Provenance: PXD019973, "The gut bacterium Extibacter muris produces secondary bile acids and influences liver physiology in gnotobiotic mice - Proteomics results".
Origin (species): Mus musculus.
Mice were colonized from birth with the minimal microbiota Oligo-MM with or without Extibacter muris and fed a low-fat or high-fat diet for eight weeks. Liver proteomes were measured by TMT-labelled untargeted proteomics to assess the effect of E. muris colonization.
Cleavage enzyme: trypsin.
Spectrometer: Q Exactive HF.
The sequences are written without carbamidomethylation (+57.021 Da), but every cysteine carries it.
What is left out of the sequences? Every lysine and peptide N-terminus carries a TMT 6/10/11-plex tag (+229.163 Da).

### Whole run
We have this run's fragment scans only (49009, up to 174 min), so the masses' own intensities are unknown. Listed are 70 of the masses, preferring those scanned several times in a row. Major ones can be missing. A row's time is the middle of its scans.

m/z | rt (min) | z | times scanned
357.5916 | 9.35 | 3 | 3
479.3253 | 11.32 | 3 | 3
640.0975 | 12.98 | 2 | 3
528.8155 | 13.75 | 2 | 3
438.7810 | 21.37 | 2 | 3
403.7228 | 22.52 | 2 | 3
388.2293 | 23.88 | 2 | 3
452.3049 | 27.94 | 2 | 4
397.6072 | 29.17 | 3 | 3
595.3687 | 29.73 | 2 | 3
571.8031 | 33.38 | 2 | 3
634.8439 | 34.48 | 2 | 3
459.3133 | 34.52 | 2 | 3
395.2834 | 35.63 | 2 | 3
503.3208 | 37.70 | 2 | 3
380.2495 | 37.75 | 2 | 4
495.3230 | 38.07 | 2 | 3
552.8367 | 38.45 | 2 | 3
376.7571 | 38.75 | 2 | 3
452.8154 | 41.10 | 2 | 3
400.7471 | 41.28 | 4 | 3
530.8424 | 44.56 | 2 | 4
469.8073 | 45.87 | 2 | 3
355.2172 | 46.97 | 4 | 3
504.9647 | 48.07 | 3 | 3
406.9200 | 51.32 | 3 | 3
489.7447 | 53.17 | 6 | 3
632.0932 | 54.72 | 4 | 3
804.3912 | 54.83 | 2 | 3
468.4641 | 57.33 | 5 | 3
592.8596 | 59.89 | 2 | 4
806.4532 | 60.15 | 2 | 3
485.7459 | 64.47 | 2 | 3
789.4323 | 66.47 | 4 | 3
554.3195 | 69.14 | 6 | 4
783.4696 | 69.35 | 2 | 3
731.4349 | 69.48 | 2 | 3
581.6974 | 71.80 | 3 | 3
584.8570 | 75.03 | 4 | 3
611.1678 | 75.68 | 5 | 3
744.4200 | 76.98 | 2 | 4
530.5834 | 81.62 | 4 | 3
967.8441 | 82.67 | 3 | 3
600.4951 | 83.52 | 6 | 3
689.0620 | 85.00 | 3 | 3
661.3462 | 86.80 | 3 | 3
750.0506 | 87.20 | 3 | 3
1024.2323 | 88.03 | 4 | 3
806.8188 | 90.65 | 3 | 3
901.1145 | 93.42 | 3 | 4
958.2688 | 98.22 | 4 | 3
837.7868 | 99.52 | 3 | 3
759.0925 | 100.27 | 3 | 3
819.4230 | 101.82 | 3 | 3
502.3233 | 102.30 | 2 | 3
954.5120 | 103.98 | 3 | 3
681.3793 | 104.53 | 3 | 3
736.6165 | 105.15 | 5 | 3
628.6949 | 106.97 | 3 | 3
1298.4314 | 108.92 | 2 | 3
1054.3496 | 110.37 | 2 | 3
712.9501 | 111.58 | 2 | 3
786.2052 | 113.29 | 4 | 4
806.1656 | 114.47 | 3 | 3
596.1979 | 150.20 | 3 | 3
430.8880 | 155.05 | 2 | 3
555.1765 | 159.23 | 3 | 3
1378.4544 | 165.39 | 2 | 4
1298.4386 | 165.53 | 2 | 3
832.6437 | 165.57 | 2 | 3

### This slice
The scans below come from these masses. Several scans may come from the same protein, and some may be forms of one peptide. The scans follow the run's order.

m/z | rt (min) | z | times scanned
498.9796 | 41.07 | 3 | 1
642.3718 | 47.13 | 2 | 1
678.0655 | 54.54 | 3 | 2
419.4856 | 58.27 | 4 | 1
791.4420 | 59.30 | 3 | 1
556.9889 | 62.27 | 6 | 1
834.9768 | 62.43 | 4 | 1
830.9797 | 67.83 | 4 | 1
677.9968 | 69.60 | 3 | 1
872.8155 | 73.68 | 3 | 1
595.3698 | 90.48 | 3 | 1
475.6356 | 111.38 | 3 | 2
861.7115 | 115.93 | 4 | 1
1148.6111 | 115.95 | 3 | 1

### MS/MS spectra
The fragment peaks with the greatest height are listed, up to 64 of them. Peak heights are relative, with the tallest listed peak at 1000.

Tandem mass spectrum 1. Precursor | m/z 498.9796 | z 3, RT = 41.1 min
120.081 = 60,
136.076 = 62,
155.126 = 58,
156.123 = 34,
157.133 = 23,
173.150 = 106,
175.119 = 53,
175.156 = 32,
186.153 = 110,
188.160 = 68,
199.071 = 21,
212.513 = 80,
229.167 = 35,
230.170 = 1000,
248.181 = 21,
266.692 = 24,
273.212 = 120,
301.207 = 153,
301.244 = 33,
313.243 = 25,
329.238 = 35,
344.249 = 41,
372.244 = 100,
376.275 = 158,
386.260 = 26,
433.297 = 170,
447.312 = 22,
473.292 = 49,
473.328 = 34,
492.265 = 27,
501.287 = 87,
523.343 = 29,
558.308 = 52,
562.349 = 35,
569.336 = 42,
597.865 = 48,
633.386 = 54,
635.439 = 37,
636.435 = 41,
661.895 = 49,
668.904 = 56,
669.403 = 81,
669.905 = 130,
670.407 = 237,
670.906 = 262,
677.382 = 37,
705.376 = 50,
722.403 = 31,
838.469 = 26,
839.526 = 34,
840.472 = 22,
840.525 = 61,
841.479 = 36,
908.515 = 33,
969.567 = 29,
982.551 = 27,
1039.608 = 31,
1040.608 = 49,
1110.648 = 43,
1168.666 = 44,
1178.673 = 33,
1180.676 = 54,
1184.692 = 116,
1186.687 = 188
Matched peaks: 120.081 Imm-F; 230.170 tag ion; 273.212 a1; 301.207 b1; 344.249 a2; 372.244 b2; 376.275 y1; 433.297 y2; 473.292 a3; 501.287 b3; 558.308 b4; 562.349 y6^2; 597.865 y7^2; 677.382 a5; 705.376 b5
Best match: AAEGFKGK, 99%
From: Protein disulfide-isomerase (P4hb, P09103)

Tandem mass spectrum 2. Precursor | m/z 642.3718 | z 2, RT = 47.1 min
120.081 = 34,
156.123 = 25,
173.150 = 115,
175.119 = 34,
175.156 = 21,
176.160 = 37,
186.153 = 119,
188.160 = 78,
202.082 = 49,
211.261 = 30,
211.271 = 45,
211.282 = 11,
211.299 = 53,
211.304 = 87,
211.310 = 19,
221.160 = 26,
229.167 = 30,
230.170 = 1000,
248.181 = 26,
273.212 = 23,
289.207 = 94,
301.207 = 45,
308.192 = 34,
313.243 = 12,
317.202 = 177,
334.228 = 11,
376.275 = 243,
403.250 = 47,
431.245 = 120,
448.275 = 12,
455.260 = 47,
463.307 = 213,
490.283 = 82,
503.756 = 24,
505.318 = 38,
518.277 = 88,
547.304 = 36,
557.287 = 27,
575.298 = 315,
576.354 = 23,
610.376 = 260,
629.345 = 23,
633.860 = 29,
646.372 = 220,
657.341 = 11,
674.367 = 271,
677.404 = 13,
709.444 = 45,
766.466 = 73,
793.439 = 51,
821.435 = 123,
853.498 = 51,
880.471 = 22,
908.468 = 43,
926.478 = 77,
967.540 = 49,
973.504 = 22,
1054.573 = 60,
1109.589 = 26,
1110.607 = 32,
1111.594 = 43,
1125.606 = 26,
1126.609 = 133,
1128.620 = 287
Matched peaks: 120.081 Imm-F; 202.082 NS internal; 230.170 tag ion; 289.207 a1; 317.202 b1; 376.275 y1; 403.250 a2; 431.245 b2; 463.307 y2; 490.283 a3; 518.277 b3; 547.304 a4; 557.287 b4-18; 575.298 b4; 610.376 y3; 633.860 p-17^2; 646.372 a5; 657.341 b5-17; 674.367 b5; 709.444 y4; 766.466 y5; 793.439 a6; 821.435 b6; 853.498 y6; 880.471 a7; 908.468 b7; 967.540 y7
Best match: SNSGVFSK, 99%
From: Protein disulfide-isomerase (P4hb, P09103)

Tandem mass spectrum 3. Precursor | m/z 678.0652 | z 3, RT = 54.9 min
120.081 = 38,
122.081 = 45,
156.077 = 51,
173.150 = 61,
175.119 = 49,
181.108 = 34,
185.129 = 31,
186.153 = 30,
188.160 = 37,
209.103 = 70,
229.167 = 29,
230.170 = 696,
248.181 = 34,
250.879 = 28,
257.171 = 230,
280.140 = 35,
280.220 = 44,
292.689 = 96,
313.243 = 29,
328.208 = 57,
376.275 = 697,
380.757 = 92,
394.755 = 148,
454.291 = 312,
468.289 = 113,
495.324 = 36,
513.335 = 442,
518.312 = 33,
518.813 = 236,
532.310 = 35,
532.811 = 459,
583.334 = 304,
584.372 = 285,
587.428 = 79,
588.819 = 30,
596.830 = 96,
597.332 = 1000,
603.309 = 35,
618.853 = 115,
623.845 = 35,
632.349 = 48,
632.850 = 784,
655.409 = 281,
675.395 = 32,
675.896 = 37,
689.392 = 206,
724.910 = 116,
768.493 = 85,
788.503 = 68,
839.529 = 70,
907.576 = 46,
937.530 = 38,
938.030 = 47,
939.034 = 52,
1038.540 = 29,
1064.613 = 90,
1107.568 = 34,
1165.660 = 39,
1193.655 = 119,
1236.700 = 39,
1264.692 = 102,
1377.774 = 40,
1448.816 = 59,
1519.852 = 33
Matched peaks: 120.081 Imm-F; 181.108 AH-28 internal; 185.129 AL internal; 209.103 AH internal; 230.170 tag ion; 257.171 y2^2; 280.140 AAH internal; 292.689 y3^2; 328.208 y4^2; 376.275 y1; 394.755 b3^2; 468.289 b4^2; 495.324 y2-18; 513.335 y2; 532.811 b5^2; 584.372 y3; 587.428 b1; 588.819 b6-17^2; 597.332 b6^2; 623.845 b7-18^2; 632.850 b7^2; 655.409 y4; 689.392 b8^2; 724.910 b9^2; 768.493 y5; 788.503 b3; 839.529 y6; 1064.613 b5; 1165.660 a6; 1193.655 b6; 1236.700 a7; 1264.692 b7; 1377.774 b8; 1448.816 b9; 1519.852 b10
Best match: KSNFEEALAAHK, 99%
From: Protein disulfide-isomerase (P4hb, P09103)

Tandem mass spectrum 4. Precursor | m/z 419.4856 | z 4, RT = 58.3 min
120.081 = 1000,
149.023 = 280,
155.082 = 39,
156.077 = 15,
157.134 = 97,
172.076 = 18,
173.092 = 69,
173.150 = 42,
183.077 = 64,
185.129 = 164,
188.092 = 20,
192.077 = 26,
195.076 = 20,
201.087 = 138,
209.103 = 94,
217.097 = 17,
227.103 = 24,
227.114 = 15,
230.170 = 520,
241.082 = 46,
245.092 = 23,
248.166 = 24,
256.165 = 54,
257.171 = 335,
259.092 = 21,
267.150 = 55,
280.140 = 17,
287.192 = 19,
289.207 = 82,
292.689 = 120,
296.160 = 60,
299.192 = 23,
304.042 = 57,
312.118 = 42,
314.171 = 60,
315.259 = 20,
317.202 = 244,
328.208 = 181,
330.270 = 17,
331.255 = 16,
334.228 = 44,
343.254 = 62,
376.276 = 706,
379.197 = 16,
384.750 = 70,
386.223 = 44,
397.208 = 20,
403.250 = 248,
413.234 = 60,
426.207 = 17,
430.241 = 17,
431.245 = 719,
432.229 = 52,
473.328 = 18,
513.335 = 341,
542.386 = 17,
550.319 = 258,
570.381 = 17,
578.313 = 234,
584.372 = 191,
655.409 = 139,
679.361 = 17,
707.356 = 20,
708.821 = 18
Relative to scan 3, the neutral mass is about 357.26 Da lighter. The peaks in common include that scan's y1, y2, y2^2, y3, y3^2, y4 and y4^2. Moved by the same mass: that scan's b3 to 431.245 (b2 here), b5 to 707.356 (b4 here).
Matched peaks: 120.081 Imm-F; 157.134 AL-28 internal; 173.092 EA-28 internal; 183.077 EA-18 internal; 185.129 AL internal; 201.087 EA internal; 209.103 AH internal; 230.170 tag ion; 241.082 EE-18 internal; 256.165 ALA internal; 257.171 y2^2; 259.092 EE internal; 280.140 AAH internal; 289.207 a1; 292.689 y3^2; 296.160 EAL-18 internal; 314.171 EAL internal; 317.202 b1; 328.208 y4^2; 376.276 y1; 384.750 y5^2; 403.250 a2; 413.234 b2-18; 431.245 b2; 513.335 y2; 550.319 a3; 578.313 b3; 584.372 y3; 655.409 y4; 679.361 a4; 707.356 b4
Best match: SNFEEALAAHK, 99%
From: Protein disulfide-isomerase (P4hb, P09103)

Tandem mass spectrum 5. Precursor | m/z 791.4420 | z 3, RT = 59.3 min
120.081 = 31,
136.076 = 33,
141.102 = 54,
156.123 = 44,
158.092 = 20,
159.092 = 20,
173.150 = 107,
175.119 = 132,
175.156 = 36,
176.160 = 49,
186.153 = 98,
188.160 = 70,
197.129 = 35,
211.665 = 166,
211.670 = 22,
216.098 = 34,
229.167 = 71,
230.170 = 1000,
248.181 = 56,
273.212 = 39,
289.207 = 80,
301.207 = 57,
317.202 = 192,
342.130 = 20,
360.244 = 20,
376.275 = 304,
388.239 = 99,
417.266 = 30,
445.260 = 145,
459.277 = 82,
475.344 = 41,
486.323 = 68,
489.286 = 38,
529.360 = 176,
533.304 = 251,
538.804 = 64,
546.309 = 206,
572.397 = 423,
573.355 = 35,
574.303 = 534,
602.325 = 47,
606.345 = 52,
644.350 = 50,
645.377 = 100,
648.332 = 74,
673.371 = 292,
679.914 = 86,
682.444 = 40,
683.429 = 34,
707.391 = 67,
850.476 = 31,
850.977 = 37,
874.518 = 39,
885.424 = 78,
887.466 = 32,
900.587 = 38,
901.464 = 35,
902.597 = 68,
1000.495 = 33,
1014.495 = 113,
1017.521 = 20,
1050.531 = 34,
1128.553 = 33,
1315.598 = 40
Matched peaks: 159.092 Imm-W; 197.129 VP internal; 230.170 tag ion; 289.207 a1; 317.202 b1; 342.130 PED internal; 376.275 y1; 417.266 a2; 445.260 b2; 475.344 y2; 486.323 KQ internal; 529.360 y5^2; 546.309 a3; 572.397 y3; 574.303 b3; 645.377 a4; 673.371 b4; 679.914 y7^2; 682.444 y4-18; 683.429 y4-17; 850.476 y10^2; 850.977 y10^2 M+1; 1000.495 PEDWDK internal; 1014.495 b7; 1315.598 b9
Best match: SQEVPEDWDKQPVK, 99%
From: Protein disulfide-isomerase (P4hb, P09103)

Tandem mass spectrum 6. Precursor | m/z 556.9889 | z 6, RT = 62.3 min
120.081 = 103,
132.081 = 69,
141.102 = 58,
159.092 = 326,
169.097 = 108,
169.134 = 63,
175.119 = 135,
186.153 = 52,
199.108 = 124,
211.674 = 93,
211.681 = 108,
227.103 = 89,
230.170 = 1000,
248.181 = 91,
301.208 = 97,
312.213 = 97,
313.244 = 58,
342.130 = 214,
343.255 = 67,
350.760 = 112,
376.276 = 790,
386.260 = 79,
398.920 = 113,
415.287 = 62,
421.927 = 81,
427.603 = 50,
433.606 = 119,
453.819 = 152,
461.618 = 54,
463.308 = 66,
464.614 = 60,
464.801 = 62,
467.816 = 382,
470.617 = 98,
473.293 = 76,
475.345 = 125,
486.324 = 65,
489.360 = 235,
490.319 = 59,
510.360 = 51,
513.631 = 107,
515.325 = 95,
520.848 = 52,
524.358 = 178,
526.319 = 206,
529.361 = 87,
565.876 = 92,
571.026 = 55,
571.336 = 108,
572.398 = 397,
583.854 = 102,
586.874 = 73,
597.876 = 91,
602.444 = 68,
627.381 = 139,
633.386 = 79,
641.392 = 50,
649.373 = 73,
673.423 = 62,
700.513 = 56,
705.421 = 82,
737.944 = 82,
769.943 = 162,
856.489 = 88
Against scan 5, this peptide measures about 964.59 Da heavier. Shared peaks include scan 5's y1, y2, y3 and y5^2.
Matched peaks: 159.092 Imm-W; 199.108 PE-28 internal; 227.103 PE internal; 230.170 tag ion; 312.213 b4^3; 342.130 PED internal; 343.255 b1; 350.760 b2^2; 376.276 y1; 398.920 b6^3; 467.816 b4^2; 470.617 b8^3; 473.293 DK internal; 475.345 y2; 486.324 KQ internal; 513.631 b9^3; 520.848 y5-17^2; 524.358 b5^2; 529.361 y5^2; 572.398 y3; 586.874 y6^2; 597.876 b6^2; 641.392 b7^2; 700.513 b2; 705.421 b8^2; 769.943 b9^2
Best match: IKPHLM[Oxidation]SQEVPEDWDKQPVK, 99%
From: Protein disulfide-isomerase (P4hb, P09103)

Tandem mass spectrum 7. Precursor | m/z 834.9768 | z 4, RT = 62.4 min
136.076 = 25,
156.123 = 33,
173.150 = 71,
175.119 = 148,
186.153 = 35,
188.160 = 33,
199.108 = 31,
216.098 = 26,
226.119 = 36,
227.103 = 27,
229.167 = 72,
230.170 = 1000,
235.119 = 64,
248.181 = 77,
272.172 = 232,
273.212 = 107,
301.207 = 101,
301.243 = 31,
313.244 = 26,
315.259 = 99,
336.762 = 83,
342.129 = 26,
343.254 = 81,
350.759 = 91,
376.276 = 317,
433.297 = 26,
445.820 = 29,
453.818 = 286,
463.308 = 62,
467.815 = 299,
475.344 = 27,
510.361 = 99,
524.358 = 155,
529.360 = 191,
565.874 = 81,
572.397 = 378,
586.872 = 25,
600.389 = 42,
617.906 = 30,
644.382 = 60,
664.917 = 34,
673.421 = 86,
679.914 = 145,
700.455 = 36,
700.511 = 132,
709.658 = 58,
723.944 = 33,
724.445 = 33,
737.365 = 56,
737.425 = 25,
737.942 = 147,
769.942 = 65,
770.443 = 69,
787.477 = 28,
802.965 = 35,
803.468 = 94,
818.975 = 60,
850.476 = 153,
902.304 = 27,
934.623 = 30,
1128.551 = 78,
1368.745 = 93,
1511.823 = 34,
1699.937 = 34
Same neutral mass as scan 6, at another charge and at about the same time. Recurring here: scan 6's b4^2, b5^2, b9^2, y1, y2, y3, y5^2 and y6^2.
Matched peaks: 230.170 tag ion; 315.259 a1; 342.129 PED internal; 343.254 b1; 350.759 b2^2; 376.276 y1; 467.815 b4^2; 475.344 y2; 524.358 b5^2; 529.360 y5^2; 572.397 y3; 586.872 y6^2; 679.914 y7^2; 700.455 y4; 700.511 b2; 737.425 y8^2; 769.942 b9^2; 770.443 b9^2 M+1; 818.975 p-64^4; 850.476 y10^2; 934.623 b4; 1699.937 y10
Best match: IKPHLM[Oxidation]SQEVPEDWDKQPVK, 99%
From: Protein disulfide-isomerase (P4hb, P09103)

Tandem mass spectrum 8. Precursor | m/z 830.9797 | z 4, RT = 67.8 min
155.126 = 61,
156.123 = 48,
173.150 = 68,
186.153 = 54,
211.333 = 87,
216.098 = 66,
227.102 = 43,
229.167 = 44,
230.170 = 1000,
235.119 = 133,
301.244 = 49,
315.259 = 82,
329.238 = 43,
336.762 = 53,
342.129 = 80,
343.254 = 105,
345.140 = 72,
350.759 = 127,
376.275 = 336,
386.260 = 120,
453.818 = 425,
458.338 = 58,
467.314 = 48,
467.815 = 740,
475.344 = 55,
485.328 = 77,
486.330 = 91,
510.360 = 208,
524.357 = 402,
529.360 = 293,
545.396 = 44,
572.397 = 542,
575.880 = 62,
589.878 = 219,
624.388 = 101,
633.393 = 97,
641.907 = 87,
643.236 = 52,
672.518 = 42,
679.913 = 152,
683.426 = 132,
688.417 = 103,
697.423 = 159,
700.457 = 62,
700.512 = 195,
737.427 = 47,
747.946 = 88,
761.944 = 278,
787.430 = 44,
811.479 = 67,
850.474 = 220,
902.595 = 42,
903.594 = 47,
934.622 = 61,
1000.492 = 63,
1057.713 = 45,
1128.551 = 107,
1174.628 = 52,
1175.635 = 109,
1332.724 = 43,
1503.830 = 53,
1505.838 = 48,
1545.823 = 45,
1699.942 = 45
Against scan 7, the neutral mass is about 15.99 Da lighter. Recurring here: scan 7's y2, y3, y4, y5^2, y7^2, y8^2, y10 and y10^2. Shifted by that mass, divided by the ion's charge: that scan's b9^2 to 761.944.
Matched peaks: 216.098 SQ internal; 227.102 PE internal; 230.170 tag ion; 235.119 PH internal; 315.259 a1; 342.129 PED internal; 343.254 b1; 345.140 SQE internal; 350.759 b2^2; 376.275 y1; 467.815 b4^2; 475.344 y2; 524.357 b5^2; 529.360 y5^2; 572.397 y3; 589.878 b6^2; 624.388 b7-18^2; 633.393 b7^2; 643.236 PEDWD internal; 672.518 a2; 679.913 y7^2; 683.426 y4-17; 688.417 b8-18^2; 697.423 b8^2; 700.457 y4; 700.512 b2; 737.427 y8^2; 761.944 b9^2; 787.430 WDKQ internal; 811.479 b10^2; 850.474 y10^2; 934.622 b4; 1000.492 PEDWDK internal; 1057.713 y5; 1699.942 y10
Best match: IKPHLMSQEVPEDWDKQPVK, 99%
From: Protein disulfide-isomerase (P4hb, P09103)

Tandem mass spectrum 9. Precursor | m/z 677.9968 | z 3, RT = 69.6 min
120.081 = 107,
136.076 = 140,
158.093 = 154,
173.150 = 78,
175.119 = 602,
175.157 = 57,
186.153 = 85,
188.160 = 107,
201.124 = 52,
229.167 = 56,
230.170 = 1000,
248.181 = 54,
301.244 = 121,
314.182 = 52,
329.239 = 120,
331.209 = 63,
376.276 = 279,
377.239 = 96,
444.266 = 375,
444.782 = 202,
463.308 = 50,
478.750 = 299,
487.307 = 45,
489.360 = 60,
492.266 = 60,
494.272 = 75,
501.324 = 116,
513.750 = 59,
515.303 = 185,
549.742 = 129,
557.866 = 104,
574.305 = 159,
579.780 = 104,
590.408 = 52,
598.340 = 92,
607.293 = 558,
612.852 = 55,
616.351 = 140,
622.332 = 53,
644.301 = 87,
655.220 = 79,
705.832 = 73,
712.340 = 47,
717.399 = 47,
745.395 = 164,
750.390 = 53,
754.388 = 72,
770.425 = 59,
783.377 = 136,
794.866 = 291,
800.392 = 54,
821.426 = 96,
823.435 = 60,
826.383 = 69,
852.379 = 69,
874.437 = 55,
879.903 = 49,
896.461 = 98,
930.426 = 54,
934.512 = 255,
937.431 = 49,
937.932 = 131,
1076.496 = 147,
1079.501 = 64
Matched peaks: 136.076 Imm-Y; 158.093 y1-17; 175.119 y1; 230.170 tag ion; 301.244 a1; 314.182 y3-17; 329.239 b1; 331.209 y3; 444.266 b2; 487.307 a3; 494.272 y4; 515.303 b3; 579.780 y10^2; 598.340 b4-18; 616.351 b4; 622.332 y5; 644.301 y11^2; 717.399 a5; 745.395 b5; 750.390 y6; 794.866 y14^2; 821.426 y7; 852.379 y15^2; 874.437 b6; 934.512 y8
Best match: VDATEESDLAQQYGVR with a sodium ion in place of a proton (+21.982 Da); the site is not settled, 90%
From: Protein disulfide-isomerase (P4hb, P09103)

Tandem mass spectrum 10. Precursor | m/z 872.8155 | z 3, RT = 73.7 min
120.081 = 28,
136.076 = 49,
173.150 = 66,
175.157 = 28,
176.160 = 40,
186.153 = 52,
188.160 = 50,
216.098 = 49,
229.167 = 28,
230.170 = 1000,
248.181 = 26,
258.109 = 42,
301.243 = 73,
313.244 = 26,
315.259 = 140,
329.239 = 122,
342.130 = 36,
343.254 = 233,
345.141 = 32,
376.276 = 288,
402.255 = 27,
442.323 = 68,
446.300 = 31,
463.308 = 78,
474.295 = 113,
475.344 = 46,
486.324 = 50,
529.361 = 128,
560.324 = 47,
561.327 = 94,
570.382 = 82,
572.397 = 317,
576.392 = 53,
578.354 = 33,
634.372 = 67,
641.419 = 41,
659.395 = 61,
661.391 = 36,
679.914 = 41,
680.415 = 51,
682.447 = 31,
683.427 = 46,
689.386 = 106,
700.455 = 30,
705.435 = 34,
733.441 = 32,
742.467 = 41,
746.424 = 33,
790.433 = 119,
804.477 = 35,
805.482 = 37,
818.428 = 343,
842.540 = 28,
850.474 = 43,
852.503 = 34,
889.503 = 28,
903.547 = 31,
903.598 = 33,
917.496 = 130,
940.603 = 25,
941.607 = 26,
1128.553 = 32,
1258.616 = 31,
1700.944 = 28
Relative to scan 5, the neutral mass is about 244.12 Da heavier. Shared peaks include scan 5's y1, y2, y3, y5^2, y7^2 and y10^2. Moved by the same mass: scan 5's b1 to 561.327 (b3 here), b2 to 689.386 (b4 here), b3 to 818.428 (b5 here), b4 to 917.496 (b6 here), b7 to 1258.616 (b9 here).
Matched peaks: 216.098 SQ internal; 230.170 tag ion; 258.109 QE internal; 315.259 a1; 342.130 PED internal; 343.254 b1; 345.141 SQE internal; 376.276 y1; 446.300 a2; 474.295 b2; 475.344 y2; 486.324 KQ internal; 529.361 y5^2; 561.327 b3; 572.397 y3; 661.391 a4; 679.914 y7^2; 680.415 y7^2 M+1; 682.447 y4-18; 683.427 y4-17; 689.386 b4; 700.455 y4; 790.433 a5; 818.428 b5; 850.474 y10^2; 889.503 a6; 917.496 b6; 1258.616 b9
Best match: LMSQEVPEDWDKQPVK, 99%
From: Protein disulfide-isomerase (P4hb, P09103)

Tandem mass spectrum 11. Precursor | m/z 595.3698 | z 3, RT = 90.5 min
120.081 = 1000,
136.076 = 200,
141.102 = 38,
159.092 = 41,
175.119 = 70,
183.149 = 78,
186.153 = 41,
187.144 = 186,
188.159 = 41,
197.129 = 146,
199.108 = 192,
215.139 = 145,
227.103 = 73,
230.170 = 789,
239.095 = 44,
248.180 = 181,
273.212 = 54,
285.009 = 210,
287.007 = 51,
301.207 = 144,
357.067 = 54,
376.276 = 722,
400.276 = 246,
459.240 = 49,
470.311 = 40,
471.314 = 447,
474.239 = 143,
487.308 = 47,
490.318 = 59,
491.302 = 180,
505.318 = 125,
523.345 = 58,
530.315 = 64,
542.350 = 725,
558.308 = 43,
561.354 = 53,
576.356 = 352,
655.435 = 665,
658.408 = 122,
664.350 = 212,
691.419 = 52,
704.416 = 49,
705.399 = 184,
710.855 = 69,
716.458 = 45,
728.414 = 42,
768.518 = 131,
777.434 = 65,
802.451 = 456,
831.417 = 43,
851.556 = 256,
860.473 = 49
Matched peaks: 187.144 LT-28 internal; 197.129 LT-18 internal; 199.108 PE-28 internal; 215.139 LT internal; 227.103 PE internal; 230.170 tag ion; 273.212 a1; 301.207 b1; 376.276 y1; 400.276 b2; 471.314 b3; 487.308 y2-18; 505.318 y2; 542.350 b4; 576.356 y3; 655.435 b5; 705.399 y4; 768.518 b6; 802.451 y5; 851.556 b7-18
Best match: AVAALLTIPEAEK, 99%
From: Cullin-associated NEDD8-dissociated protein 1 (Cand1, Q6ZQ38)

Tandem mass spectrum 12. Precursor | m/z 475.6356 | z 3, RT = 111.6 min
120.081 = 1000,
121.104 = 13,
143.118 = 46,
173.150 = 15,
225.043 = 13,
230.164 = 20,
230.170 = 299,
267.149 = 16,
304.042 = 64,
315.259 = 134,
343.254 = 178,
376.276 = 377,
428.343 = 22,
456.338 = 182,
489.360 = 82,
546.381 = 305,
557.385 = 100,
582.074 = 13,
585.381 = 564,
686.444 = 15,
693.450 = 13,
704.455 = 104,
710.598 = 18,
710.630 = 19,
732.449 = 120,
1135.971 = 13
Matched peaks: 120.081 Imm-F; 230.170 tag ion; 315.259 a1; 343.254 b1; 376.276 y1; 428.343 a2; 456.338 b2; 489.360 y2; 546.381 y3; 557.385 a3; 585.381 b3; 693.450 y4; 704.455 a4; 732.449 b4
Best match: ILEFFGLK, 99%
From: Protein disulfide-isomerase (P4hb, P09103)

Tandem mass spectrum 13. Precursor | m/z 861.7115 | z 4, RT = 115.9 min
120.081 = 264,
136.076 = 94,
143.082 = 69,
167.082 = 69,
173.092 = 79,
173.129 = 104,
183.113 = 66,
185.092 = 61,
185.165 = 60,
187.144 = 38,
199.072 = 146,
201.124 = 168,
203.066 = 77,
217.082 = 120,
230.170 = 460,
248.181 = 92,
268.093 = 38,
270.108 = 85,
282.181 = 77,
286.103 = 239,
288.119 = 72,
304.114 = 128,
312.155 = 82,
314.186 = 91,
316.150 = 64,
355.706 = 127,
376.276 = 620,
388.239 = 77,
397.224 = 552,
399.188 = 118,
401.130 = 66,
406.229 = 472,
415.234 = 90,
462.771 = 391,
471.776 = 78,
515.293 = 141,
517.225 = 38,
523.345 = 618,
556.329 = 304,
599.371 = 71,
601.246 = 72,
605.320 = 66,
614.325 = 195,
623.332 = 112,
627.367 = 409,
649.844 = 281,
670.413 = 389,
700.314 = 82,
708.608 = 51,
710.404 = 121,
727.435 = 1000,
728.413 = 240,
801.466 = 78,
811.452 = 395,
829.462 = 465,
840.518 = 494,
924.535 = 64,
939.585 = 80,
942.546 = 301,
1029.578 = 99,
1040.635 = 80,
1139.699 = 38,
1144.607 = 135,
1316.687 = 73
Matched peaks: 120.081 Imm-F; 143.082 AA internal; 173.092 AT internal; 173.129 LS-28 internal; 183.113 LS-18 internal; 199.072 DT-18 internal; 201.124 LS internal; 203.066 SD internal; 217.082 DT internal; 230.170 tag ion; 270.108 DTA-18 internal; 286.103 SDT-18 internal; 288.119 DTA internal; 304.114 SDT internal; 316.150 LSD internal; 355.706 y4-17^2; 376.276 y1; 388.239 b2; 523.345 y2; 556.329 b4; 599.371 a5; 627.367 b5; 670.413 y3; 710.404 b6-18; 727.435 y4; 728.413 b6; 801.466 a7; 811.452 b7-18; 829.462 b7; 840.518 y5; 924.535 b8-18; 939.585 y6; 942.546 b8; 1029.578 b9; 1040.635 y7; 1139.699 y8; 1144.607 b10; 1316.687 b12
Best match: TGPAATTLSDTAAAESLVDSSEVTVIGFFK, 99%
From: Protein disulfide-isomerase (P4hb, P09103)

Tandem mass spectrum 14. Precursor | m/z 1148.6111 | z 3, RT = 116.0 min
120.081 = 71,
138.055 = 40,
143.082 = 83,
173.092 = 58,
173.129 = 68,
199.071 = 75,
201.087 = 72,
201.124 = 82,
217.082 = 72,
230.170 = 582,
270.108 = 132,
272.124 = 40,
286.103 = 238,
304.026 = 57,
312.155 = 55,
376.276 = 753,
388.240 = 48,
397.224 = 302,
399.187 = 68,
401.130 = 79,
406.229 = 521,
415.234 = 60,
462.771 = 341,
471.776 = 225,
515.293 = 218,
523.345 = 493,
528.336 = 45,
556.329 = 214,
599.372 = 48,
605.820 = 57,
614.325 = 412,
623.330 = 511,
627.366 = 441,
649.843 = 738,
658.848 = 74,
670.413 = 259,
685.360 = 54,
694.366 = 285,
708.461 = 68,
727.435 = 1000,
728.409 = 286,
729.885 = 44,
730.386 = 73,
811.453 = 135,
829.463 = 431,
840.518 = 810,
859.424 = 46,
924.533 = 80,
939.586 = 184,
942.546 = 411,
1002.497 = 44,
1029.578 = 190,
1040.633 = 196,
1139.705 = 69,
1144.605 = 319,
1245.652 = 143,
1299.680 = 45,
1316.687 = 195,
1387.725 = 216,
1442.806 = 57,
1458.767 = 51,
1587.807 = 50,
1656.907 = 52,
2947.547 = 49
The same neutral mass as scan 13, at another charge and at about the same time. Recurring here: scan 13's y1, y2, y3, y4, y5, y6, y7 and y8.
Matched peaks: 120.081 Imm-F; 143.082 AA internal; 173.092 AT internal; 173.129 LS-28 internal; 199.071 DT-18 internal; 201.087 AE internal; 201.124 LS internal; 217.082 DT internal; 230.170 tag ion; 272.124 AAE internal; 376.276 y1; 388.240 b2; 523.345 y2; 528.336 a4; 556.329 b4; 599.372 a5; 627.366 b5; 670.413 y3; 727.435 y4; 728.409 b6; 811.453 b7-18; 829.463 b7; 840.518 y5; 924.533 b8-18; 939.586 y6; 942.546 b8; 1029.578 b9; 1040.633 y7; 1139.705 y8; 1144.605 b10; 1245.652 b11; 1299.680 y23-17^2; 1316.687 b12; 1387.725 b13; 1442.806 y11; 1458.767 b14; 1587.807 b15; 1656.907 y13
Best match: TGPAATTLSDTAAAESLVDSSEVTVIGFFK, 99%
From: Protein disulfide-isomerase (P4hb, P09103)

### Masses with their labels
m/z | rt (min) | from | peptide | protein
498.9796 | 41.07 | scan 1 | AAEGFKGK | P4hb
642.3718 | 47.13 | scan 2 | SNSGVFSK | P4hb
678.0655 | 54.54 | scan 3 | KSNFEEALAAHK | P4hb
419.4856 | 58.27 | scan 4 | SNFEEALAAHK | P4hb
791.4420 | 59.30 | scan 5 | SQEVPEDWDKQPVK | P4hb
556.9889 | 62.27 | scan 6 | IKPHLM[Oxidation]SQEVPEDWDKQPVK | P4hb
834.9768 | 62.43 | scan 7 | IKPHLM[Oxidation]SQEVPEDWDKQPVK | P4hb
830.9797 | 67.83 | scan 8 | IKPHLMSQEVPEDWDKQPVK | P4hb
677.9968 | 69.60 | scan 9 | VDATEESDLAQQYGVR with a sodium ion in place of a proton (+21.982 Da); the site is not settled | P4hb
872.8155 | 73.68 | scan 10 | LMSQEVPEDWDKQPVK | P4hb
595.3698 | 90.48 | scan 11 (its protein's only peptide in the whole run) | AVAALLTIPEAEK | Cand1 (rests on one peptide)
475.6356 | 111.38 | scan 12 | ILEFFGLK | P4hb
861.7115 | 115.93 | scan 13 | TGPAATTLSDTAAAESLVDSSEVTVIGFFK | P4hb
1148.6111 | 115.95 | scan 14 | TGPAATTLSDTAAAESLVDSSEVTVIGFFK | P4hb

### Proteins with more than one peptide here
- Scans 1, 2, 3, 4, 5, 6, 7, 8, 9, 10, 12, 13 and 14: 10 peptides of Protein disulfide-isomerase (P4hb, P09103). These scans cover residues 33-44, 84-99, 135-164, 190-197, 280-287, 303-310 and 353-372 of its 509 residues.